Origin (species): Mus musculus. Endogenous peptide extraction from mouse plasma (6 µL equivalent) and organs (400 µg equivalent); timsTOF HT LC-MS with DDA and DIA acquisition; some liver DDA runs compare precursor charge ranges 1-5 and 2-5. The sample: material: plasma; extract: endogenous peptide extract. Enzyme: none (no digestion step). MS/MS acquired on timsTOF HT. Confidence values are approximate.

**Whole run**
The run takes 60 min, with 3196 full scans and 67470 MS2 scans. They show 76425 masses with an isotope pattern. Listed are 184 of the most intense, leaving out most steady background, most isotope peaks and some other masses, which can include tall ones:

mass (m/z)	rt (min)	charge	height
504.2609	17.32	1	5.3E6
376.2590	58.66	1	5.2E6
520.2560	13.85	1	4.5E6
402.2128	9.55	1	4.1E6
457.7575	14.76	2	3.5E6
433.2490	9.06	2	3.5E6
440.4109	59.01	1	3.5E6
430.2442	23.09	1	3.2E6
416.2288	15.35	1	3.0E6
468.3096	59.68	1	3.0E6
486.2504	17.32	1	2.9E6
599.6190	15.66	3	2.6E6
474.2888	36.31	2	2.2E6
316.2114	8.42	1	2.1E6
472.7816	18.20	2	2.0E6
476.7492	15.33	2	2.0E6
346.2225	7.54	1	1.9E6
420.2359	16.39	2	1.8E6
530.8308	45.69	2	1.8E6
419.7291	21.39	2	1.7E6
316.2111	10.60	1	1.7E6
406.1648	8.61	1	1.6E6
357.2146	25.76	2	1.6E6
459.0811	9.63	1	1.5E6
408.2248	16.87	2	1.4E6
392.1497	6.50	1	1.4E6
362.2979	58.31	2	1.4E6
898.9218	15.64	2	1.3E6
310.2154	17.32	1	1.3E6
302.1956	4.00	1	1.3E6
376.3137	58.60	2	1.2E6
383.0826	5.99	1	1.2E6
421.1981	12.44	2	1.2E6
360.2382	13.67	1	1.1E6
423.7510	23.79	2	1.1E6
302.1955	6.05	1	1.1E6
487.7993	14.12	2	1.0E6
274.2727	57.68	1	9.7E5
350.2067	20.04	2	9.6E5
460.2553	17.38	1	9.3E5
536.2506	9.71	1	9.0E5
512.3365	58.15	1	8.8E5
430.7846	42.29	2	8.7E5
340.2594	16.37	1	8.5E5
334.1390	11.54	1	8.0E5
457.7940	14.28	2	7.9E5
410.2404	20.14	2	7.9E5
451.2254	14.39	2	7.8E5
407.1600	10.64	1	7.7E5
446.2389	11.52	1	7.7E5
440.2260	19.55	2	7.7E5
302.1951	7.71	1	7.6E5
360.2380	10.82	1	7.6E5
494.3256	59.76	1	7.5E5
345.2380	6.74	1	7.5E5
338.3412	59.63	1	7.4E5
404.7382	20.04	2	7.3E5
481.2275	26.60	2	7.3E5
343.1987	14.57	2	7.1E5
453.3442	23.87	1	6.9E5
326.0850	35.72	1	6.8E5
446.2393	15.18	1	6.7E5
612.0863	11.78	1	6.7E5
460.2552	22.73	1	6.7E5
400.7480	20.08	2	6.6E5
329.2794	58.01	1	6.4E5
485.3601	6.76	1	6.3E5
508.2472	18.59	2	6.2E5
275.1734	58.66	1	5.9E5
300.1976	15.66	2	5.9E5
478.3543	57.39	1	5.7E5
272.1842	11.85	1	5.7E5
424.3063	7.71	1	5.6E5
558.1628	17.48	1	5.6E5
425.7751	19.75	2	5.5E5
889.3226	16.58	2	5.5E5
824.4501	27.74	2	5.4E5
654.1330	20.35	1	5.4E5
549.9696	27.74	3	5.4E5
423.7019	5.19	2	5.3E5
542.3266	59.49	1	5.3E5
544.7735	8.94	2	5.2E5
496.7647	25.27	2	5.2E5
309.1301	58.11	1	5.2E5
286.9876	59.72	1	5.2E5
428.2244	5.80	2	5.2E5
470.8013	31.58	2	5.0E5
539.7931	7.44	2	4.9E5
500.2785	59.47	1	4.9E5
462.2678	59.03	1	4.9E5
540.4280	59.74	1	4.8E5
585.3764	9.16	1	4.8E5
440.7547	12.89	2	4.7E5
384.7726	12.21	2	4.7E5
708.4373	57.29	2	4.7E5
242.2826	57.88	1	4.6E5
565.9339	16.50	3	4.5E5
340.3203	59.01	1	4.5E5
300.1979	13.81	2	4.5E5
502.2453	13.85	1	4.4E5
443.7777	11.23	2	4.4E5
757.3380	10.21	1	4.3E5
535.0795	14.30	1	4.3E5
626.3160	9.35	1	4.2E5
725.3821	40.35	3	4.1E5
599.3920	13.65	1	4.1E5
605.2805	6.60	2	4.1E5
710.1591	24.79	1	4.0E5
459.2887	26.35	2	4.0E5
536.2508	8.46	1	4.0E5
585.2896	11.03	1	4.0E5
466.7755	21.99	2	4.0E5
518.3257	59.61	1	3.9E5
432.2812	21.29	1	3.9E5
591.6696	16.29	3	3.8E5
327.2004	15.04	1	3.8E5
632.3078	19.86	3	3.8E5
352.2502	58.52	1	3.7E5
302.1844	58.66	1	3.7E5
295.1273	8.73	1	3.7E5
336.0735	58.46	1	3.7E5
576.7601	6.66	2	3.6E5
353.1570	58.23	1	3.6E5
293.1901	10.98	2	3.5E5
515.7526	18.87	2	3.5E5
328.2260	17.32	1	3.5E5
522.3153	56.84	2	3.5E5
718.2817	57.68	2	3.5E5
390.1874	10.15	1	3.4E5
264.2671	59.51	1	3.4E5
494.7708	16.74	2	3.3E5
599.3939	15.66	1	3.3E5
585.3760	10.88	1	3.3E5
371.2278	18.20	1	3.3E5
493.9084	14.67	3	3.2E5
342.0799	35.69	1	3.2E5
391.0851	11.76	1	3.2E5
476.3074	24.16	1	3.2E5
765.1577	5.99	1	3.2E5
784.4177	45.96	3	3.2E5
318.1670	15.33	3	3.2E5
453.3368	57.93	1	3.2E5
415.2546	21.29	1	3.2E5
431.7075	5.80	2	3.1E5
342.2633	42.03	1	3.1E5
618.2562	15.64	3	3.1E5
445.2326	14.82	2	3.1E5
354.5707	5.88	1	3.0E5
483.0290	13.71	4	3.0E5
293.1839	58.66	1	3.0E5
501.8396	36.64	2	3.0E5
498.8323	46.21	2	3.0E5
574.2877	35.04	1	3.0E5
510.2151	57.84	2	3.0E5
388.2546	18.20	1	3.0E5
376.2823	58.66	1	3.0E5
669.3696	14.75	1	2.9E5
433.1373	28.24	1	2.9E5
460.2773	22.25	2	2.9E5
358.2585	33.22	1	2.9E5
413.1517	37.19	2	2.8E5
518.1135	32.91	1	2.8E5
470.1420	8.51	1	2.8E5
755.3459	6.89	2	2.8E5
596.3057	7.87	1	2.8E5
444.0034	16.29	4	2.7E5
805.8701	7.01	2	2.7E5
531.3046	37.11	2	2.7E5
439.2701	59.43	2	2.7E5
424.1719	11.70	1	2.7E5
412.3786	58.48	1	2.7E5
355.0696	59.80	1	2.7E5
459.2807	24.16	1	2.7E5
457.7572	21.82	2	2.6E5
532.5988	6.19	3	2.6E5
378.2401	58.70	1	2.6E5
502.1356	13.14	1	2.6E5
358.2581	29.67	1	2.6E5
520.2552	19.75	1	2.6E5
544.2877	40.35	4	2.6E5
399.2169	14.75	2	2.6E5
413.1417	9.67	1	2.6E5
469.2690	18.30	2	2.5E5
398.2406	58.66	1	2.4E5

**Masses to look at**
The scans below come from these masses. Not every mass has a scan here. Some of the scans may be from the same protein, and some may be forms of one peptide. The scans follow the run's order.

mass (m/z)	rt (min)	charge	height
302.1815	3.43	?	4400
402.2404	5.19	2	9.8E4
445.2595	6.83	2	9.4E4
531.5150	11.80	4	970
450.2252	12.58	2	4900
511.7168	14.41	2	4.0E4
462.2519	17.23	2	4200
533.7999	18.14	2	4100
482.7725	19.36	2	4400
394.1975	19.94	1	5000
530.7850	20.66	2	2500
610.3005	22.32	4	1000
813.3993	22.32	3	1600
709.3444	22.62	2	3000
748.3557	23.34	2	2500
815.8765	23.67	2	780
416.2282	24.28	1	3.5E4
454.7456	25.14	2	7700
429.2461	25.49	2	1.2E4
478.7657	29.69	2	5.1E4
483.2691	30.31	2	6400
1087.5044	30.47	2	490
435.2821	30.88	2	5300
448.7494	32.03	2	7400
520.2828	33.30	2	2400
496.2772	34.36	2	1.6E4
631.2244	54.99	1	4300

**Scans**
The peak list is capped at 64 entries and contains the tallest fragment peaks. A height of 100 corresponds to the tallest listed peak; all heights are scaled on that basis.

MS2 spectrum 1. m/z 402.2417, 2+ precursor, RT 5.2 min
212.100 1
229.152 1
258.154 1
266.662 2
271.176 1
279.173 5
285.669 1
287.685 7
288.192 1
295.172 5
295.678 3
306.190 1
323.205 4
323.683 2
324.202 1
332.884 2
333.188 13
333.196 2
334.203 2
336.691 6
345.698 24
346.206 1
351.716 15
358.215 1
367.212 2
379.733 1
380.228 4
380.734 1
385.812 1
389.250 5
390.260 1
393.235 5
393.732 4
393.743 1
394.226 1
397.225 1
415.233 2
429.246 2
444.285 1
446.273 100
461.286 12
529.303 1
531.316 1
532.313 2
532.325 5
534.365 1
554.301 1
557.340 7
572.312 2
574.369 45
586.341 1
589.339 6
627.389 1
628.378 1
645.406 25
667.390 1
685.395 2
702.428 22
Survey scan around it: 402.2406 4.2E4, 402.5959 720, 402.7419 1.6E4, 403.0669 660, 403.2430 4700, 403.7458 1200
Match: TGAKGTRL
Reliability: very high
From: Kinesin-like protein KIF1B (Kif1b, Q60575) (or a close relative)
Peaks accounted for: 446.273 = y4, 574.369 = y5, 645.406 = y6, 702.428 = y7, 351.716 = y7++, 287.685 = y5++, 557.340 = y5-NH3, 336.691 = b7++, 389.250 = y3, 279.173 = y5-NH3++, 393.235 = parent-H2O++, 393.732 = parent-NH3++, 323.205 = y6++, 685.395 = y7-NH3, 429.246 = y4-NH3, 415.233 = b5, 397.225 = b5-H2O, 628.378 = y6-NH3, 258.154 = int TR, 271.176 = y2-NH3, 212.100 = b3-H2O, 627.389 = y6-H2O, 358.215 = b4

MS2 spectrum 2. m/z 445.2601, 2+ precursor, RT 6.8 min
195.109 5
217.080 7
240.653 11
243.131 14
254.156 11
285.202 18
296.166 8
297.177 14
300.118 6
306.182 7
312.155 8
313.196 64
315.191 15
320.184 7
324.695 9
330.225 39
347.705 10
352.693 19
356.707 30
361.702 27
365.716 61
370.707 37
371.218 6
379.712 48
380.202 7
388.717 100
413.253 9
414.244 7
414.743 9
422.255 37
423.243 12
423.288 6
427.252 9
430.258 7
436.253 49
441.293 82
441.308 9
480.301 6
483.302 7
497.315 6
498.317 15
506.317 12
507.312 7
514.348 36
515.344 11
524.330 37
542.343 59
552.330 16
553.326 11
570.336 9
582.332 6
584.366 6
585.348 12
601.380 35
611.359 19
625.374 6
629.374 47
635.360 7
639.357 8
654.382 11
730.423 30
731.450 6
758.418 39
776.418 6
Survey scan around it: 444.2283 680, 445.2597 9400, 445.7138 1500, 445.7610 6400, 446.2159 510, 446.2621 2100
Match: RGVKTSEL
Reliability: high
From: Importin-8 (Ipo8, Q7TMY7)
Peaks accounted for: 441.293 = b4, 313.196 = b3, 542.343 = b5, 436.253 = parent-H2O++, 379.712 = b7++, 629.374 = b6, 758.418 = b7, 370.707 = b7-H2O++, 524.330 = b5-H2O, 514.348 = a5, 601.380 = a6, 730.423 = a7, 611.359 = b6-H2O, 285.202 = a3, 315.191 = b6++, 243.131 = y2-H2O, 306.182 = b6-H2O++, 217.080 = int SE, 423.288 = b4-H2O

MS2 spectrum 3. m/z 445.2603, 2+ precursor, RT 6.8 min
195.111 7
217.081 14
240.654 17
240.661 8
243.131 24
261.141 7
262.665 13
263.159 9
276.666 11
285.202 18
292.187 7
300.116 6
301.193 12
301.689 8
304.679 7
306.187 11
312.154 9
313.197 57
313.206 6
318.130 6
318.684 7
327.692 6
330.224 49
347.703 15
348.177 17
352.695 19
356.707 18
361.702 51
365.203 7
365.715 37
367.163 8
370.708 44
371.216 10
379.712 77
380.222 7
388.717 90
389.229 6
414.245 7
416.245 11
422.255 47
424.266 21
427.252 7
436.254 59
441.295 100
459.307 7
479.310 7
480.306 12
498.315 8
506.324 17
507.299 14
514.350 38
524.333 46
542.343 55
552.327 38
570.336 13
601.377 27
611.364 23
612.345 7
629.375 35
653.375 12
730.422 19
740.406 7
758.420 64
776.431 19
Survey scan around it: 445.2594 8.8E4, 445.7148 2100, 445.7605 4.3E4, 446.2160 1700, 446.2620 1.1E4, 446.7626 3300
Same precursor as scan 2 and at about the same time. Shared peaks include that scan's b3, b4, b5, b6, b7 and b7++.
Match: RGVKTSEL
Reliability: very high
From: Importin-8 (Ipo8, Q7TMY7)
Peaks accounted for: 441.295 = b4, 379.712 = b7++, 758.420 = b7, 436.254 = parent-H2O++, 313.197 = b3, 542.343 = b5, 524.333 = b5-H2O, 370.708 = b7-H2O++, 514.350 = a5, 629.375 = b6, 601.377 = a6, 243.131 = y2-H2O, 611.364 = b6-H2O, 424.266 = b4-NH3, 730.422 = a7, 285.202 = a3, 348.177 = y3, 217.081 = int SE, 306.187 = b6-H2O++, 263.159 = b5-NH3++, 612.345 = b6-NH3, 261.141 = y2, 740.406 = b7-H2O, 318.130 = int TSE

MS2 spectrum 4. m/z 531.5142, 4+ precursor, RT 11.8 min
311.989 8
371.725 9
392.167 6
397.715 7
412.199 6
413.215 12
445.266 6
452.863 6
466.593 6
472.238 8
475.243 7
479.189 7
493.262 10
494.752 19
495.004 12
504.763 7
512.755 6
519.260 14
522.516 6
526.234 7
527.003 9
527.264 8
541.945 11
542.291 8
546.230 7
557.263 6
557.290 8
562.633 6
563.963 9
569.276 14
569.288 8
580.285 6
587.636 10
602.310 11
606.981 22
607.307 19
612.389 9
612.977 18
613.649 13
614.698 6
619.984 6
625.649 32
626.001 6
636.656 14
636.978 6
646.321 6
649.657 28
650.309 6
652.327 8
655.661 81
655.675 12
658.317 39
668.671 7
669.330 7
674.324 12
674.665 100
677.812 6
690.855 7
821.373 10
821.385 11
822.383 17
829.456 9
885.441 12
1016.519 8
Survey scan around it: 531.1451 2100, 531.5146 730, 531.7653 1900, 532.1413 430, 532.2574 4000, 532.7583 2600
Match: TGGAVDRLTDTSKYTGSHKE
Reliability: very high
From: Tubulin polymerization-promoting protein family member 3 (Tppp3, Q9CRB6)
Peaks accounted for: 674.665 = y19+++, 655.661 = y18+++, 658.317 = y6, 612.977 = y16+++, 636.656 = y17+++, 569.276 = y10++, 413.215 = y3, 541.945 = b16+++, 821.373 = y7, 527.003 = parent-H2O++++, 527.264 = parent-NH3++++, 475.243 = y8++, 557.263 = y5

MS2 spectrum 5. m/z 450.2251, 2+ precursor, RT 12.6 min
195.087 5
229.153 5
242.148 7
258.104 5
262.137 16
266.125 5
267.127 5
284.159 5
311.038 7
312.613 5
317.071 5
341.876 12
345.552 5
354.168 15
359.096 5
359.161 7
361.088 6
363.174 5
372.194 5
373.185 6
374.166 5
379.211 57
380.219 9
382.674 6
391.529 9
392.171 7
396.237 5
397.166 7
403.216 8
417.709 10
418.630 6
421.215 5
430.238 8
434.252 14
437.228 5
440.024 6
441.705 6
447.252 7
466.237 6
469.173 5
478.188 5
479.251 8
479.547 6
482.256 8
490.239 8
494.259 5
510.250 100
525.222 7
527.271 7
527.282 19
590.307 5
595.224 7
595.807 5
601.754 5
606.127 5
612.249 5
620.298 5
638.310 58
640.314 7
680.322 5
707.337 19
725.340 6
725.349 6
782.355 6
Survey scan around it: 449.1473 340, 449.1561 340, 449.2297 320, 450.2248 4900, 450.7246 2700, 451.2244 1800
Match: HGAIMQSGV
Reliability: very high
From: Pyrethroid hydrolase Ces2a (Ces2a, Q8QZR3)
Peaks accounted for: 510.250 = b5, 638.310 = b6, 379.211 = b4, 707.337 = b7-H2O, 262.137 = y3, 354.168 = b7-H2O++, 482.256 = a5, 242.148 = int GAI, 441.705 = parent-NH3++, 725.340 = b7, 382.674 = b8-H2O++, 782.355 = b8, 195.087 = b2, 620.298 = b6-H2O, 266.125 = b3, 372.194 = y4-H2O, 363.174 = b7++

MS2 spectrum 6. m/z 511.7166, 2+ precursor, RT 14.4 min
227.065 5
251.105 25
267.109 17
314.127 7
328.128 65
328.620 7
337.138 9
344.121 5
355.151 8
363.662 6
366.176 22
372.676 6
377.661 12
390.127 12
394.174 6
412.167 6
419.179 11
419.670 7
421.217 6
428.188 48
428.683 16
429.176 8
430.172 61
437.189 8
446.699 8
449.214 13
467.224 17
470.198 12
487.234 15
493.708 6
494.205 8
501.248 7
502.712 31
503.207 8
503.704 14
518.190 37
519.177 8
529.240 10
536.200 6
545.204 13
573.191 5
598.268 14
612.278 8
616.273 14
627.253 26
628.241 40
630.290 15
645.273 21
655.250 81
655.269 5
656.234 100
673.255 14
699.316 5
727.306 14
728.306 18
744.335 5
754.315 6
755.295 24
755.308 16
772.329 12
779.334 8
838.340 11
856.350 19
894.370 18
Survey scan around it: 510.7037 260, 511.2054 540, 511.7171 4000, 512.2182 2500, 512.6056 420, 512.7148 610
Match: QDYEHVTM
Reliability: very high
From: Spectrin beta chain, non-erythrocytic 1 (Sptbn1, Q62261)
Peaks accounted for: 656.234 = b5-NH3, 655.250 = b5-H2O, 328.128 = b5-H2O++, 430.172 = int YEH, 428.188 = b7-H2O++, 518.190 = b4-H2O, 502.712 = parent-H2O++, 251.105 = y2, 755.295 = b6-NH3, 366.176 = int EHV, 856.350 = b7-NH3, 894.370 = y7, 467.224 = int EHVT, 267.109 = int EH, 428.683 = b7-NH3++, 487.234 = y4, 673.255 = b5, 598.268 = y5-H2O, 616.273 = y5, 377.661 = b6-H2O++, 772.329 = b6, 390.127 = b3-NH3, 529.240 = int YEHV, 337.138 = b5++, 437.189 = b7++, 779.334 = y6, 519.177 = b4-NH3, 503.207 = parent-NH3++, 328.620 = b5-NH3++, 536.200 = b4, 754.315 = b6-H2O, 227.065 = b2-NH3, 744.335 = a6

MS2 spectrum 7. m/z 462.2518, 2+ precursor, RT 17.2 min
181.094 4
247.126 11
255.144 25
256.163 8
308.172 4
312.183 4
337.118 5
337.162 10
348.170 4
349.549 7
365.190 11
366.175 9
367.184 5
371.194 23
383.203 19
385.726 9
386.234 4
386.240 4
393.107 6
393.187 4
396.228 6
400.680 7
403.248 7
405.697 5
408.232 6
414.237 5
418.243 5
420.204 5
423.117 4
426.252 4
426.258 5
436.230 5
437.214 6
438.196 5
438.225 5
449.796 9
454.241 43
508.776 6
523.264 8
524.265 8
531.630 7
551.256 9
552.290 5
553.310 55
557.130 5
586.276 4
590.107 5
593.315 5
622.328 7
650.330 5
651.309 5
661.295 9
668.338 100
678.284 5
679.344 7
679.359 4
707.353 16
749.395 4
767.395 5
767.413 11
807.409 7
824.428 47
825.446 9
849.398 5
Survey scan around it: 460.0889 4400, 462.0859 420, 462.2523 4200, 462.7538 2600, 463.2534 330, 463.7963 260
Match: VGVDVAQHV
Reliability: very high
From: Trifunctional enzyme subunit alpha, mitochondrial (Hadha, Q8BMS1)
Peaks accounted for: 668.338 = y6, 553.310 = y5, 824.428 = y8, 454.241 = y4, 255.144 = y2, 371.194 = b4, 383.203 = y3, 767.413 = y7, 337.162 = int AQH, 366.175 = y3-NH3, 256.163 = b3, 807.409 = y8-NH3, 437.214 = y4-NH3, 651.309 = y6-NH3, 650.330 = y6-H2O, 436.230 = y4-H2O, 749.395 = y7-H2O

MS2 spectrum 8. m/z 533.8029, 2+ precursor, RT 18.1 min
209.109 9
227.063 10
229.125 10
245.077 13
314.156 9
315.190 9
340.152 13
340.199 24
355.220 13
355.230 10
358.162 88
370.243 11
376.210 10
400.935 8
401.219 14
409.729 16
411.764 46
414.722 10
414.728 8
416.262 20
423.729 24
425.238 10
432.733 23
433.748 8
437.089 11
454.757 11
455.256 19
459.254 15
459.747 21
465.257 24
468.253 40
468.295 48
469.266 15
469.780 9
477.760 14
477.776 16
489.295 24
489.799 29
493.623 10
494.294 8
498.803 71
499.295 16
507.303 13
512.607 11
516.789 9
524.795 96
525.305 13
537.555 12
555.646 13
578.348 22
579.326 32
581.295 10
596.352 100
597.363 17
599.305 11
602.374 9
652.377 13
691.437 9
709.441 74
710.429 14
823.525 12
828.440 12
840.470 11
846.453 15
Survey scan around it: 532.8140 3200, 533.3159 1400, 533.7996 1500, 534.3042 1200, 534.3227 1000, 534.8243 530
Match: EDLLQKHAL
Reliability: high
From: Spectrin beta chain, non-erythrocytic 1 (Sptbn1, Q62261)
Peaks accounted for: 596.352 = y5, 524.795 = parent-H2O++, 358.162 = b3, 709.441 = y6, 468.295 = y4, 411.764 = y7++, 468.253 = b8++, 579.326 = y5-NH3, 340.199 = y3, 423.729 = b7-H2O++, 465.257 = int QKHA, 432.733 = b7++, 846.453 = b7-H2O, 340.152 = b3-H2O, 355.220 = y6++, 245.077 = b2, 507.303 = int LQKH, 599.305 = b5, 581.295 = b5-H2O

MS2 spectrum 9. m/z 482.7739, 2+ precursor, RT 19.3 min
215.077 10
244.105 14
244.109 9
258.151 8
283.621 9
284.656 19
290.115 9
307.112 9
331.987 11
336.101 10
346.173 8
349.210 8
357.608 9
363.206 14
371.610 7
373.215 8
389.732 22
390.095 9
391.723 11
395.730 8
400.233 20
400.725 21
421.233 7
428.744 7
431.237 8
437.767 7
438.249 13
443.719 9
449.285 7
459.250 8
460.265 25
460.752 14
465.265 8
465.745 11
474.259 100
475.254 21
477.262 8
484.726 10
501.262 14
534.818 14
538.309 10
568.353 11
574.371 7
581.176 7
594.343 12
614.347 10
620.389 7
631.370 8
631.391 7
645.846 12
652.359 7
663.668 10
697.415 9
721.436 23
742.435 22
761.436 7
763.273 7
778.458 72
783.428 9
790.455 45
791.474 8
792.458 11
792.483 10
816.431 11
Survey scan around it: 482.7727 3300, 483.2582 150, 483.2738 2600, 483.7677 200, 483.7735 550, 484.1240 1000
Match: WGTRIKGF
Reliability: very high
From: Vesicle transport protein SFT2B (Sft2d2, Q8VD57)
Peaks accounted for: 474.259 = parent-NH3++, 778.458 = y7, 721.436 = y6, 389.732 = y7++, 742.435 = b6, 400.233 = b7++, 501.262 = b4, 363.206 = b6-NH3++, 391.723 = b7-NH3++, 614.347 = b5, 244.109 = b2, 761.436 = y7-NH3, 620.389 = y5

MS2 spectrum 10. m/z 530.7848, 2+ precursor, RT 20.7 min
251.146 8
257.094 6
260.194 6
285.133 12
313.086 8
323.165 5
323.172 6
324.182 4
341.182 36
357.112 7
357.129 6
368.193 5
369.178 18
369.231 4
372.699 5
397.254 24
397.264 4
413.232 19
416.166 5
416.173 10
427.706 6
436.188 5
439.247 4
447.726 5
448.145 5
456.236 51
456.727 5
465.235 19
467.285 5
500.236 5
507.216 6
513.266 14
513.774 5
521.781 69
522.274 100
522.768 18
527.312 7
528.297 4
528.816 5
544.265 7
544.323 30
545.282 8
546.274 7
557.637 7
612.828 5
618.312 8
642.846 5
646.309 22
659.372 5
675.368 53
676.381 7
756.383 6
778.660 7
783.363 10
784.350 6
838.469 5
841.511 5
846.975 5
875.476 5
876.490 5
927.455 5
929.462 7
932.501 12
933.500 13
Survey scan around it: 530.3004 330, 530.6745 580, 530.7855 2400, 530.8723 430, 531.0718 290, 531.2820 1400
Match: QGSLMFHKL
Reliability: very high
From: Nuclear pore complex protein Nup155 (Nup155, Q99P88)
Peaks accounted for: 522.274 = parent-NH3++, 521.781 = parent-H2O++, 675.368 = y5, 544.323 = y4, 397.254 = y3, 465.235 = b8++, 369.178 = b4-NH3, 933.500 = y8 13C, 932.501 = y8, 285.133 = int FH, 416.173 = int MFH, 783.363 = b7-H2O, 929.462 = b8, 544.265 = int MFHK, 260.194 = y2, 784.350 = b7-NH3, 368.193 = b4-H2O, 456.727 = b8-NH3++, 875.476 = y7

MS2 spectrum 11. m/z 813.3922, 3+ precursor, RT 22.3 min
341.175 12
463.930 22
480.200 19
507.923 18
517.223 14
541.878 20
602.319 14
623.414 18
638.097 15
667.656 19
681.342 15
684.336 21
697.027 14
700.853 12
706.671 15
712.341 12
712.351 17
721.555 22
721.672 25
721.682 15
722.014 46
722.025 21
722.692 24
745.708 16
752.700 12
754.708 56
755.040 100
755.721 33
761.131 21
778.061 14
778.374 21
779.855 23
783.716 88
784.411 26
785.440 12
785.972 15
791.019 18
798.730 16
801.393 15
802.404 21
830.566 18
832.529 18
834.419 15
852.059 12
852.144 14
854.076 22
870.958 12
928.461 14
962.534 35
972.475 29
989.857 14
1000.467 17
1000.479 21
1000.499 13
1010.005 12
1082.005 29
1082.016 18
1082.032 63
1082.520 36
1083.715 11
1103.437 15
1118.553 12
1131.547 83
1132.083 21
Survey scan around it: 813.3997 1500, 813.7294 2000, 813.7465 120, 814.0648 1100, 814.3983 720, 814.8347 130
Match: DESGKGKGIAGRQDILDDSGYVSA
Reliability: high
From: Tubulin polymerization-promoting protein family member 3 (Tppp3, Q9CRB6)
Peaks accounted for: 1131.547 = b22++, 1082.520 = b21++ 13C, 684.336 = b7-H2O, 1000.479 = b20++, 1082.016 = b21++, 928.461 = b18++, 517.223 = b5, 1000.499 = b11, 870.958 = b17++

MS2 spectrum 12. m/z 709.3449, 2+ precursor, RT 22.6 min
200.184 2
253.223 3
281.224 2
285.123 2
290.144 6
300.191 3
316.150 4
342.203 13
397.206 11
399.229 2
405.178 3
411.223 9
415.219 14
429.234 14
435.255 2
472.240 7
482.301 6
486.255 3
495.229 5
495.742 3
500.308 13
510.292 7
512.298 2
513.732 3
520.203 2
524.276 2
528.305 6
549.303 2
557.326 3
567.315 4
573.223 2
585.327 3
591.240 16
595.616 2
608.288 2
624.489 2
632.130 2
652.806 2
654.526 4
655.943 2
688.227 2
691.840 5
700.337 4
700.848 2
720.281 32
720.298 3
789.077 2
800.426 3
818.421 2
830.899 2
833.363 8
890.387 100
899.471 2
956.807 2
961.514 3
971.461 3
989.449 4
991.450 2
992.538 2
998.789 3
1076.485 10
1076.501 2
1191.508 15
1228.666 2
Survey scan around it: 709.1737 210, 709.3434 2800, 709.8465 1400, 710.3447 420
Match: ILDSVGIEADDDR
Reliability: very high
From: Large ribosomal subunit protein P2 (Rplp2, P99027)
Peaks accounted for: 890.387 = y8, 720.281 = y6, 591.240 = y5, 1191.508 = y11, 429.234 = b4, 415.219 = int LDSV, 342.203 = b3, 500.308 = a5, 1076.485 = y10, 411.223 = b4-H2O, 833.363 = y7, 510.292 = b5-H2O, 290.144 = y2, 528.305 = b5, 495.229 = y9++, 316.150 = int LDS, 567.315 = b6-H2O, 989.449 = y9, 700.337 = parent-H2O++, 585.327 = b6, 405.178 = y3, 971.461 = y9-H2O, 520.203 = y4, 652.806 = y12++, 573.223 = y5-H2O

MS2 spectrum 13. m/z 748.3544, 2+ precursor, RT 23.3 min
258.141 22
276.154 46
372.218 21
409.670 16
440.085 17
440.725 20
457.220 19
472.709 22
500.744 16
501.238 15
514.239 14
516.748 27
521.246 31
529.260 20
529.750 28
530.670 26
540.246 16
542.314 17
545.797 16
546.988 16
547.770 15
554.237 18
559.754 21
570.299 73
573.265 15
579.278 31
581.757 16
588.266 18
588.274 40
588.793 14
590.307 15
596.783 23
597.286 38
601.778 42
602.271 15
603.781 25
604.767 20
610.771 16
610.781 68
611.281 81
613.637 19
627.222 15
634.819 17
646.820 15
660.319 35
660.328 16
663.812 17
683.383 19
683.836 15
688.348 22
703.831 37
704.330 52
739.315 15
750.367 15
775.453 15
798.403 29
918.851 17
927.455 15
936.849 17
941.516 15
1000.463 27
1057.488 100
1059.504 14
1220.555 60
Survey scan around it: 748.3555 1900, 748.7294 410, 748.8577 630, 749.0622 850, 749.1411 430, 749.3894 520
Match: GRQDILDDSGYVSA
Reliability: very high
From: Tubulin polymerization-promoting protein family member 3 (Tppp3, Q9CRB6)
Peaks accounted for: 1057.488 = b10, 611.281 = b11++ 13C, 570.299 = b5, 610.781 = b11++, 1220.555 = b11, 704.330 = b13++ 13C, 276.154 = y3, 601.778 = b11-H2O++, 703.831 = b13++, 660.319 = b12++, 798.403 = b7, 1000.463 = b9, 258.141 = y3-H2O, 457.220 = b4, 683.383 = b6, 500.744 = b9++, 602.271 = b11-NH3++

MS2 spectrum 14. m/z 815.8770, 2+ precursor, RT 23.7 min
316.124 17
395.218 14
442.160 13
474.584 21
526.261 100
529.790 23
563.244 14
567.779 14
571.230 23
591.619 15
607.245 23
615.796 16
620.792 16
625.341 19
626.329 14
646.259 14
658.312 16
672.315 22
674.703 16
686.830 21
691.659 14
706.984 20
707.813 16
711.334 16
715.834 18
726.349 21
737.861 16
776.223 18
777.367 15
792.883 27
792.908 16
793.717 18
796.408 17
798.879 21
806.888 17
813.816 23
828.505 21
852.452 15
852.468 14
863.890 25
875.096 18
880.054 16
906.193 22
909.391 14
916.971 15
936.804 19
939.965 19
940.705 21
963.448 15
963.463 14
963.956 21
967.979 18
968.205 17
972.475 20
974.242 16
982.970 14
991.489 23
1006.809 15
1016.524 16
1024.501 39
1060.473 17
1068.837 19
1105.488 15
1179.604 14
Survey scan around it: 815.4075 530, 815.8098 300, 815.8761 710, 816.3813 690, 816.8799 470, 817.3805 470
Match: GGSGGGSFGDNLVTRSY
Reliability: high
From: Prelamin-A/C (Lmna, P48678)
Peaks accounted for: 526.261 = y4, 1024.501 = y9, 607.245 = b8, 686.830 = y13++, 316.124 = b5, 620.792 = y11-H2O++, 658.312 = y12++, 852.452 = y7, 1105.488 = b13, 646.259 = b9-H2O

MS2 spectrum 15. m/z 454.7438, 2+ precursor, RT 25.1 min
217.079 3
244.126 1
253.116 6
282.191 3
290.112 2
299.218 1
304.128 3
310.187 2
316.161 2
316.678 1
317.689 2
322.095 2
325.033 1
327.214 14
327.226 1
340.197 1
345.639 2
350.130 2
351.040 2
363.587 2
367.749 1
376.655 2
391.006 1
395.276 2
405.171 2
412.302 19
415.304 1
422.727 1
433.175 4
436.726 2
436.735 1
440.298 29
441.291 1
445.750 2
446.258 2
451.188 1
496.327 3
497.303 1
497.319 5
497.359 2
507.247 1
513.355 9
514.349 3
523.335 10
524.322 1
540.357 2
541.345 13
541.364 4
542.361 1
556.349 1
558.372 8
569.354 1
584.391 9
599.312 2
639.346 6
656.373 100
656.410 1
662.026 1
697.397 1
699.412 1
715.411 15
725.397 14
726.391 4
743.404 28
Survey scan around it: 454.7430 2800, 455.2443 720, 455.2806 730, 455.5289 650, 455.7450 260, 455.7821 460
Match: RGIITDSF
Reliability: very high
From: Cerebral cavernous malformations protein 2 homolog (Ccm2, Q8K2Y9)
Peaks accounted for: 656.373 = b6, 440.298 = b4, 743.404 = b7, 412.302 = a4, 715.411 = a7, 327.214 = b3, 725.397 = b7-H2O, 541.345 = b5, 523.335 = b5-H2O, 253.116 = y2, 639.346 = b6-NH3, 310.187 = b3-NH3, 350.130 = y3-H2O, 299.218 = a3, 524.322 = b5-NH3

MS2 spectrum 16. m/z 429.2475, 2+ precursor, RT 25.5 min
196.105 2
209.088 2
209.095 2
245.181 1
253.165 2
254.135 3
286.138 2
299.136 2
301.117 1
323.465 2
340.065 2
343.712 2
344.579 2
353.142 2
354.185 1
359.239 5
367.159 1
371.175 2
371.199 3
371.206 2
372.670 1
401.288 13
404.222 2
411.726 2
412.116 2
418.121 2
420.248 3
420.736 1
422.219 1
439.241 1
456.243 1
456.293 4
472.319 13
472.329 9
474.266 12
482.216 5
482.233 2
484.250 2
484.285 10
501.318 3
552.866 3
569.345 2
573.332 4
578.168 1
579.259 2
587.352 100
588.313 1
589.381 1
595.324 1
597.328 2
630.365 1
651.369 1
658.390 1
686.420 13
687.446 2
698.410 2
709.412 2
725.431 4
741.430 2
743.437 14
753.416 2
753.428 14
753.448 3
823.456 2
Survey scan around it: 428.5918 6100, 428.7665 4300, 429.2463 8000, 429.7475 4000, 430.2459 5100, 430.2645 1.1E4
Match: NGVDALRL
Reliability: very high
From: N-alpha-acetyltransferase 30 (Naa30, Q8CES0)
Peaks accounted for: 587.352 = y5, 743.437 = y7, 686.420 = y6, 401.288 = y3, 472.329 = y4, 725.431 = y7-H2O, 420.248 = parent-H2O++, 286.138 = int VDA, 569.345 = y5-H2O, 343.712 = y6++, 420.736 = parent-NH3++

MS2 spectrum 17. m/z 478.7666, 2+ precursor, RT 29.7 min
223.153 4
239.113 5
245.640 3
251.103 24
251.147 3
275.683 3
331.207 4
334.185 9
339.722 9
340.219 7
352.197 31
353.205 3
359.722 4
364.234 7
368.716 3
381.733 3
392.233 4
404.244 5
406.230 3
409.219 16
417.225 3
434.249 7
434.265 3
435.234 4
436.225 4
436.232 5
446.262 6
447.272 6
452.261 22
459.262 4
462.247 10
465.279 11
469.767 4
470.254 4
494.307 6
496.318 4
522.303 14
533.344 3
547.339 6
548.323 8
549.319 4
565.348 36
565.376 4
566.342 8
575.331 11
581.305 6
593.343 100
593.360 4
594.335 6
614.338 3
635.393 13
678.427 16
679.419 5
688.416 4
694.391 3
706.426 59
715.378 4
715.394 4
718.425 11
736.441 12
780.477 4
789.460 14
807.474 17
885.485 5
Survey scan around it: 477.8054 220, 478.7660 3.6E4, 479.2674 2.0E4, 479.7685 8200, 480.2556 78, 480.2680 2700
Match: AGLTHLITM
Reliability: high
Runners-up: AGLTHIITM (very low)
From: Phosphoribosyl pyrophosphate synthase-associated protein 1 (Prpsap1, Q9D0M1) (or a close relative)
Peaks accounted for (top candidate): 593.343 = b6, 706.426 = b7, 565.348 = a6, 352.197 = int LTH, 251.103 = y2, 807.474 = b8, 409.219 = int GLTH, 678.427 = a7, 789.460 = b8-H2O, 465.279 = int LTHL, 575.331 = b6-H2O, 462.247 = b5-H2O, 334.185 = int LTH-H2O, 434.249 = y8-H2O++, 364.234 = int HLI, 404.244 = b8++, 885.485 = y8, 239.113 = int TH, 715.378 = y6, 469.767 = parent-H2O++, 459.262 = y4-H2O, 688.416 = b7-H2O, 470.254 = parent-NH3++, 614.338 = y5

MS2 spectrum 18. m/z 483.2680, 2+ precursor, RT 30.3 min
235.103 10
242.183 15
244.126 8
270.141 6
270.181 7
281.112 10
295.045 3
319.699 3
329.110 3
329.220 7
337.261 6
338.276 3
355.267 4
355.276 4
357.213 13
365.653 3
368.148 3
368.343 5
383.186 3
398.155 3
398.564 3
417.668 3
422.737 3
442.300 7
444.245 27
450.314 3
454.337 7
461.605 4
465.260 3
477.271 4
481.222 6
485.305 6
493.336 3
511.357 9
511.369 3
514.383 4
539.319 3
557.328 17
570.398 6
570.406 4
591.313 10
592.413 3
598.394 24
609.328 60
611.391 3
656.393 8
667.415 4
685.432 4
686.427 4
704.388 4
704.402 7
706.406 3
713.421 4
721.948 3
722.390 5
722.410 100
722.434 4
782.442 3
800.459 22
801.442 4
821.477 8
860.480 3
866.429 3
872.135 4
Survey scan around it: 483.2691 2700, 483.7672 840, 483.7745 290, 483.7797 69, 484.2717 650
Match: SGVLKISDF
Reliability: very high
From: Mitogen-activated protein kinase kinase kinase 5 (Map3k5, O35099)
Peaks accounted for: 722.410 = y6, 609.328 = y5, 444.245 = int KISD, 598.394 = b6, 800.459 = b8, 357.213 = b4, 281.112 = y2, 591.313 = y5-H2O, 821.477 = y7, 244.126 = b3, 329.220 = a4, 454.337 = int VLKI, 442.300 = int LKIS, 704.402 = y6-H2O, 270.181 = int GVL, 570.398 = a6, 481.222 = y4, 485.305 = b5, 667.415 = b7-H2O, 685.432 = b7, 860.480 = y8-H2O, 782.442 = b8-H2O, 368.148 = y3

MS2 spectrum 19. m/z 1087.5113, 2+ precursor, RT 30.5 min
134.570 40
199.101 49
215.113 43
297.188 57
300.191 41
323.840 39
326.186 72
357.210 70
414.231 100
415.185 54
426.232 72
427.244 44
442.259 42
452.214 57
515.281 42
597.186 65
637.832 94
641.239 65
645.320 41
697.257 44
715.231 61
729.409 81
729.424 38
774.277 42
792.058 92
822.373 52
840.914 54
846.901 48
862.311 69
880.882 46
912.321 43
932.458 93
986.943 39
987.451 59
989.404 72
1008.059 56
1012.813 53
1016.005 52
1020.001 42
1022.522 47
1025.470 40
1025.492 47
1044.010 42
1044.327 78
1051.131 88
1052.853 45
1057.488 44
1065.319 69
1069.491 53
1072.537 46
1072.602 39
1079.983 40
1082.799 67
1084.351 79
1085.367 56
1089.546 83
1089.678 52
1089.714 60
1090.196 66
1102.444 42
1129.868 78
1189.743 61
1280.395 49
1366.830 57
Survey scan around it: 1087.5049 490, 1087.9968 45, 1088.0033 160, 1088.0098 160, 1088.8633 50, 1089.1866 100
Match: EVGEDEDSAGLQSQTLTGGPIA
Reliability: high
From: Oncoprotein-induced transcript 3 protein (Oit3, Q8R4V5)
Peaks accounted for: 414.231 = y5, 729.409 = y8, 357.210 = y4, 641.239 = b6-H2O, 415.185 = b4, 515.281 = y6, 774.277 = b7, 1102.444 = b11, 300.191 = y3

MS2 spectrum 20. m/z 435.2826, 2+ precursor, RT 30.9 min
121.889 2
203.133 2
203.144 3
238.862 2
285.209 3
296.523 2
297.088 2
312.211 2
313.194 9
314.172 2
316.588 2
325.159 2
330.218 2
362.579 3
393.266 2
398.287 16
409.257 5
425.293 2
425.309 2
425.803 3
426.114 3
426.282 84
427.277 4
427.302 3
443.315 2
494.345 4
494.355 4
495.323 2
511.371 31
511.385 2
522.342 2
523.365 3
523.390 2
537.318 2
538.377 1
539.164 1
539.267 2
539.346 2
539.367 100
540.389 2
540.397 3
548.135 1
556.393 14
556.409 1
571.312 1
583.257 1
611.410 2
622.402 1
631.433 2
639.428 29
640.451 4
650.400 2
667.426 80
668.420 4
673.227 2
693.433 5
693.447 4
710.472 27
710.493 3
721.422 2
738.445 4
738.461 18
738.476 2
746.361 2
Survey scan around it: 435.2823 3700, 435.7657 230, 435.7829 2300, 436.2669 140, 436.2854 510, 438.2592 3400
Match: RGVLLQAL
Reliability: high
From: Kinesin-like protein KIF1B (Kif1b, Q60575)
Peaks accounted for: 539.367 = b5, 426.282 = b4, 667.426 = b6, 511.371 = a5, 639.428 = a6, 710.472 = a7, 738.461 = b7, 398.287 = a4, 409.257 = b4-NH3, 522.342 = b5-NH3, 650.400 = b6-NH3, 314.172 = y3-NH3

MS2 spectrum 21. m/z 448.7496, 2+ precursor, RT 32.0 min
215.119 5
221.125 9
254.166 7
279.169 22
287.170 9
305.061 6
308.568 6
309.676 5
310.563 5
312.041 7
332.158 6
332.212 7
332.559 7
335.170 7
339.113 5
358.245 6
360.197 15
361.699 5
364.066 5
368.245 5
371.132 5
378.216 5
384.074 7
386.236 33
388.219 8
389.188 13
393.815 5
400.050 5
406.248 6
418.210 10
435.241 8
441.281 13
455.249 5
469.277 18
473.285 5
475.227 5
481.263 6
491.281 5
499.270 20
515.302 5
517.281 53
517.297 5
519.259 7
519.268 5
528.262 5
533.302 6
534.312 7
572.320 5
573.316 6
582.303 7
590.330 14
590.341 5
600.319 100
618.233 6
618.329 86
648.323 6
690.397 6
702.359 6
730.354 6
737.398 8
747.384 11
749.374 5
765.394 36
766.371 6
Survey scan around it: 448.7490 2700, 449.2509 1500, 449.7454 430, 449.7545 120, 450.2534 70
Match: KGTVMTFL
Reliability: moderate
Runners-up: KMLSGTFL (very low)
From: D-dopachrome decarboxylase (Ddt, O35215), if the peptide is right
Peaks accounted for (top candidate): 600.319 = b6-H2O, 618.329 = b6, 517.281 = b5, 765.394 = b7, 386.236 = b4, 279.169 = y2, 499.270 = b5-H2O, 590.330 = a6, 747.384 = b7-H2O, 287.170 = b3, 737.398 = a7, 358.245 = a4

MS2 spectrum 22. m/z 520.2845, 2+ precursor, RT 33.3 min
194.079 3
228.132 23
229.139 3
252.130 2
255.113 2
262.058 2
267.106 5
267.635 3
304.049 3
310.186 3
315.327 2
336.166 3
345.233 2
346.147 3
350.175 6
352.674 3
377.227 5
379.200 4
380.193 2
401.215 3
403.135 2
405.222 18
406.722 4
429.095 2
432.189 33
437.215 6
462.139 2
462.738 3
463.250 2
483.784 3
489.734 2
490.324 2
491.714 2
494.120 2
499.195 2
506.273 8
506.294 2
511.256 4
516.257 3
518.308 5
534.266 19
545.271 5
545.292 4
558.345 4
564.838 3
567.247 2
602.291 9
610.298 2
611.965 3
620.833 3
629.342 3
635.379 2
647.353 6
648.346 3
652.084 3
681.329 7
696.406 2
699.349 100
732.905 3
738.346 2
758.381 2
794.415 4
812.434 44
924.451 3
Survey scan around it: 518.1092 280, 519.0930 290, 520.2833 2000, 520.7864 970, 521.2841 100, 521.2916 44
Match: VQLPGLHEF
Reliability: high
From: Nuclear protein localization protein 4 homolog (Nploc4, P60670)
Peaks accounted for: 699.349 = y6, 812.434 = y7, 432.189 = y3, 228.132 = b2, 534.266 = int PGLHE, 405.222 = int PGLH, 602.291 = y5, 681.329 = y6-H2O, 350.175 = y6++, 437.215 = int GLHE, 545.271 = y4, 267.106 = int HE, 406.722 = y7++, 794.415 = y7-H2O, 380.193 = int LHE

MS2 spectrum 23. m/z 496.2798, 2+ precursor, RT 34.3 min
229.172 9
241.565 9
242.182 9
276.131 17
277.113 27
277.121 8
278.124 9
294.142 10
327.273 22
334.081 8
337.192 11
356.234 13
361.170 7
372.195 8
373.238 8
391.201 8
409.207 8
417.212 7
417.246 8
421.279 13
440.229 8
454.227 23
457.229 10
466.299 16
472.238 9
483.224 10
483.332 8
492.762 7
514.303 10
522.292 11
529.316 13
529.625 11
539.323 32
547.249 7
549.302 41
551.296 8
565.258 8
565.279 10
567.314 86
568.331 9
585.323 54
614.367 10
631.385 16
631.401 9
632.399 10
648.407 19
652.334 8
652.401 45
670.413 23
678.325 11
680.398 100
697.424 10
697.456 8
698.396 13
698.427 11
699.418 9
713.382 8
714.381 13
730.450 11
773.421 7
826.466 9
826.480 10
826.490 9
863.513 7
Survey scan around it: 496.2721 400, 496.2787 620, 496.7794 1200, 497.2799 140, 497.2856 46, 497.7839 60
Match: EDVKLLQF
Reliability: very high
From: DNA-directed RNA polymerase II subunit RPB1 (Polr2a, P08775)
Peaks accounted for: 680.398 = b6-H2O, 567.314 = b5-H2O, 585.323 = b5, 454.227 = b4-H2O, 648.407 = y5, 276.131 = y2-H2O, 631.385 = y5-NH3, 730.450 = y6-NH3, 294.142 = y2, 826.466 = b7, 472.238 = b4, 277.121 = y2-NH3

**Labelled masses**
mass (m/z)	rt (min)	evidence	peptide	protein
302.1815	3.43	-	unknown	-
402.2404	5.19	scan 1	TGAKGTRL	Kif1b (or a close relative)
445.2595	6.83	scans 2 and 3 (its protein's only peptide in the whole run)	RGVKTSEL	Ipo8 (rests on one peptide)
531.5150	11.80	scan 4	TGGAVDRLTDTSKYTGSHKE	Tppp3
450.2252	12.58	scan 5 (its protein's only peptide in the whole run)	HGAIMQSGV	Ces2a (rests on one peptide)
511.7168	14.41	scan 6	QDYEHVTM	Sptbn1
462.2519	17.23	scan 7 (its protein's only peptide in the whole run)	VGVDVAQHV	Hadha (rests on one peptide)
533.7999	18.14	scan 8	EDLLQKHAL	Sptbn1
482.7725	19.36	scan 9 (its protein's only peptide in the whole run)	WGTRIKGF	Sft2d2 (rests on one peptide)
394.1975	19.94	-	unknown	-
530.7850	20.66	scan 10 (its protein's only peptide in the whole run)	QGSLMFHKL	Nup155 (rests on one peptide)
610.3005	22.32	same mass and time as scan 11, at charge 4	DESGKGKGIAGRQDILDDSGYVSA	Tppp3
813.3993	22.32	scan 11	DESGKGKGIAGRQDILDDSGYVSA	Tppp3
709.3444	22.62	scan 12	ILDSVGIEADDDR	Rplp2
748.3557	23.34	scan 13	GRQDILDDSGYVSA	Tppp3
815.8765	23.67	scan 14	GGSGGGSFGDNLVTRSY	Lmna
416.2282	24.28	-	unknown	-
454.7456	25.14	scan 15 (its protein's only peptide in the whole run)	RGIITDSF	Ccm2 (rests on one peptide)
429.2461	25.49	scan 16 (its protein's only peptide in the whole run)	NGVDALRL	Naa30 (rests on one peptide)
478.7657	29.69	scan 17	AGLTHLITM	Prpsap1 (or a close relative)
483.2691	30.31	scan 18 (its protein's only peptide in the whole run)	SGVLKISDF	Map3k5 (rests on one peptide)
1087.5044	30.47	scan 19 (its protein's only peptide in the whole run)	EVGEDEDSAGLQSQTLTGGPIA	Oit3 (rests on one peptide)
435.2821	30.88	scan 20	RGVLLQAL	Kif1b
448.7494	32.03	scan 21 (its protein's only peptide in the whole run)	KGTVMTFL (uncertain)	Ddt, if the peptide is right (rests on one peptide)
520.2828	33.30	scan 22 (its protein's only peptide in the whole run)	VQLPGLHEF	Nploc4 (rests on one peptide)
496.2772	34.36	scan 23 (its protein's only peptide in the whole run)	EDVKLLQF	Polr2a (rests on one peptide)
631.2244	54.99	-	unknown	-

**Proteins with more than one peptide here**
- Scans 1 and 20: 2 peptides of Kinesin-like protein KIF1B (Kif1b, Q60575). These scans cover residues 258-265 and 1775-1782 of its 1816 residues. 1 of the peptides could also come from a close relative.
- Scans 4, 11 and 13: 3 peptides of Tubulin polymerization-promoting protein family member 3 (Tppp3, Q9CRB6). These scans cover residues 118-137 and 140-163 of its 176 residues.
- Scans 6 and 8: 2 peptides of Spectrin beta chain, non-erythrocytic 1 (Sptbn1, Q62261). These scans cover residues 564-572 and 1728-1735 of its 2363 residues.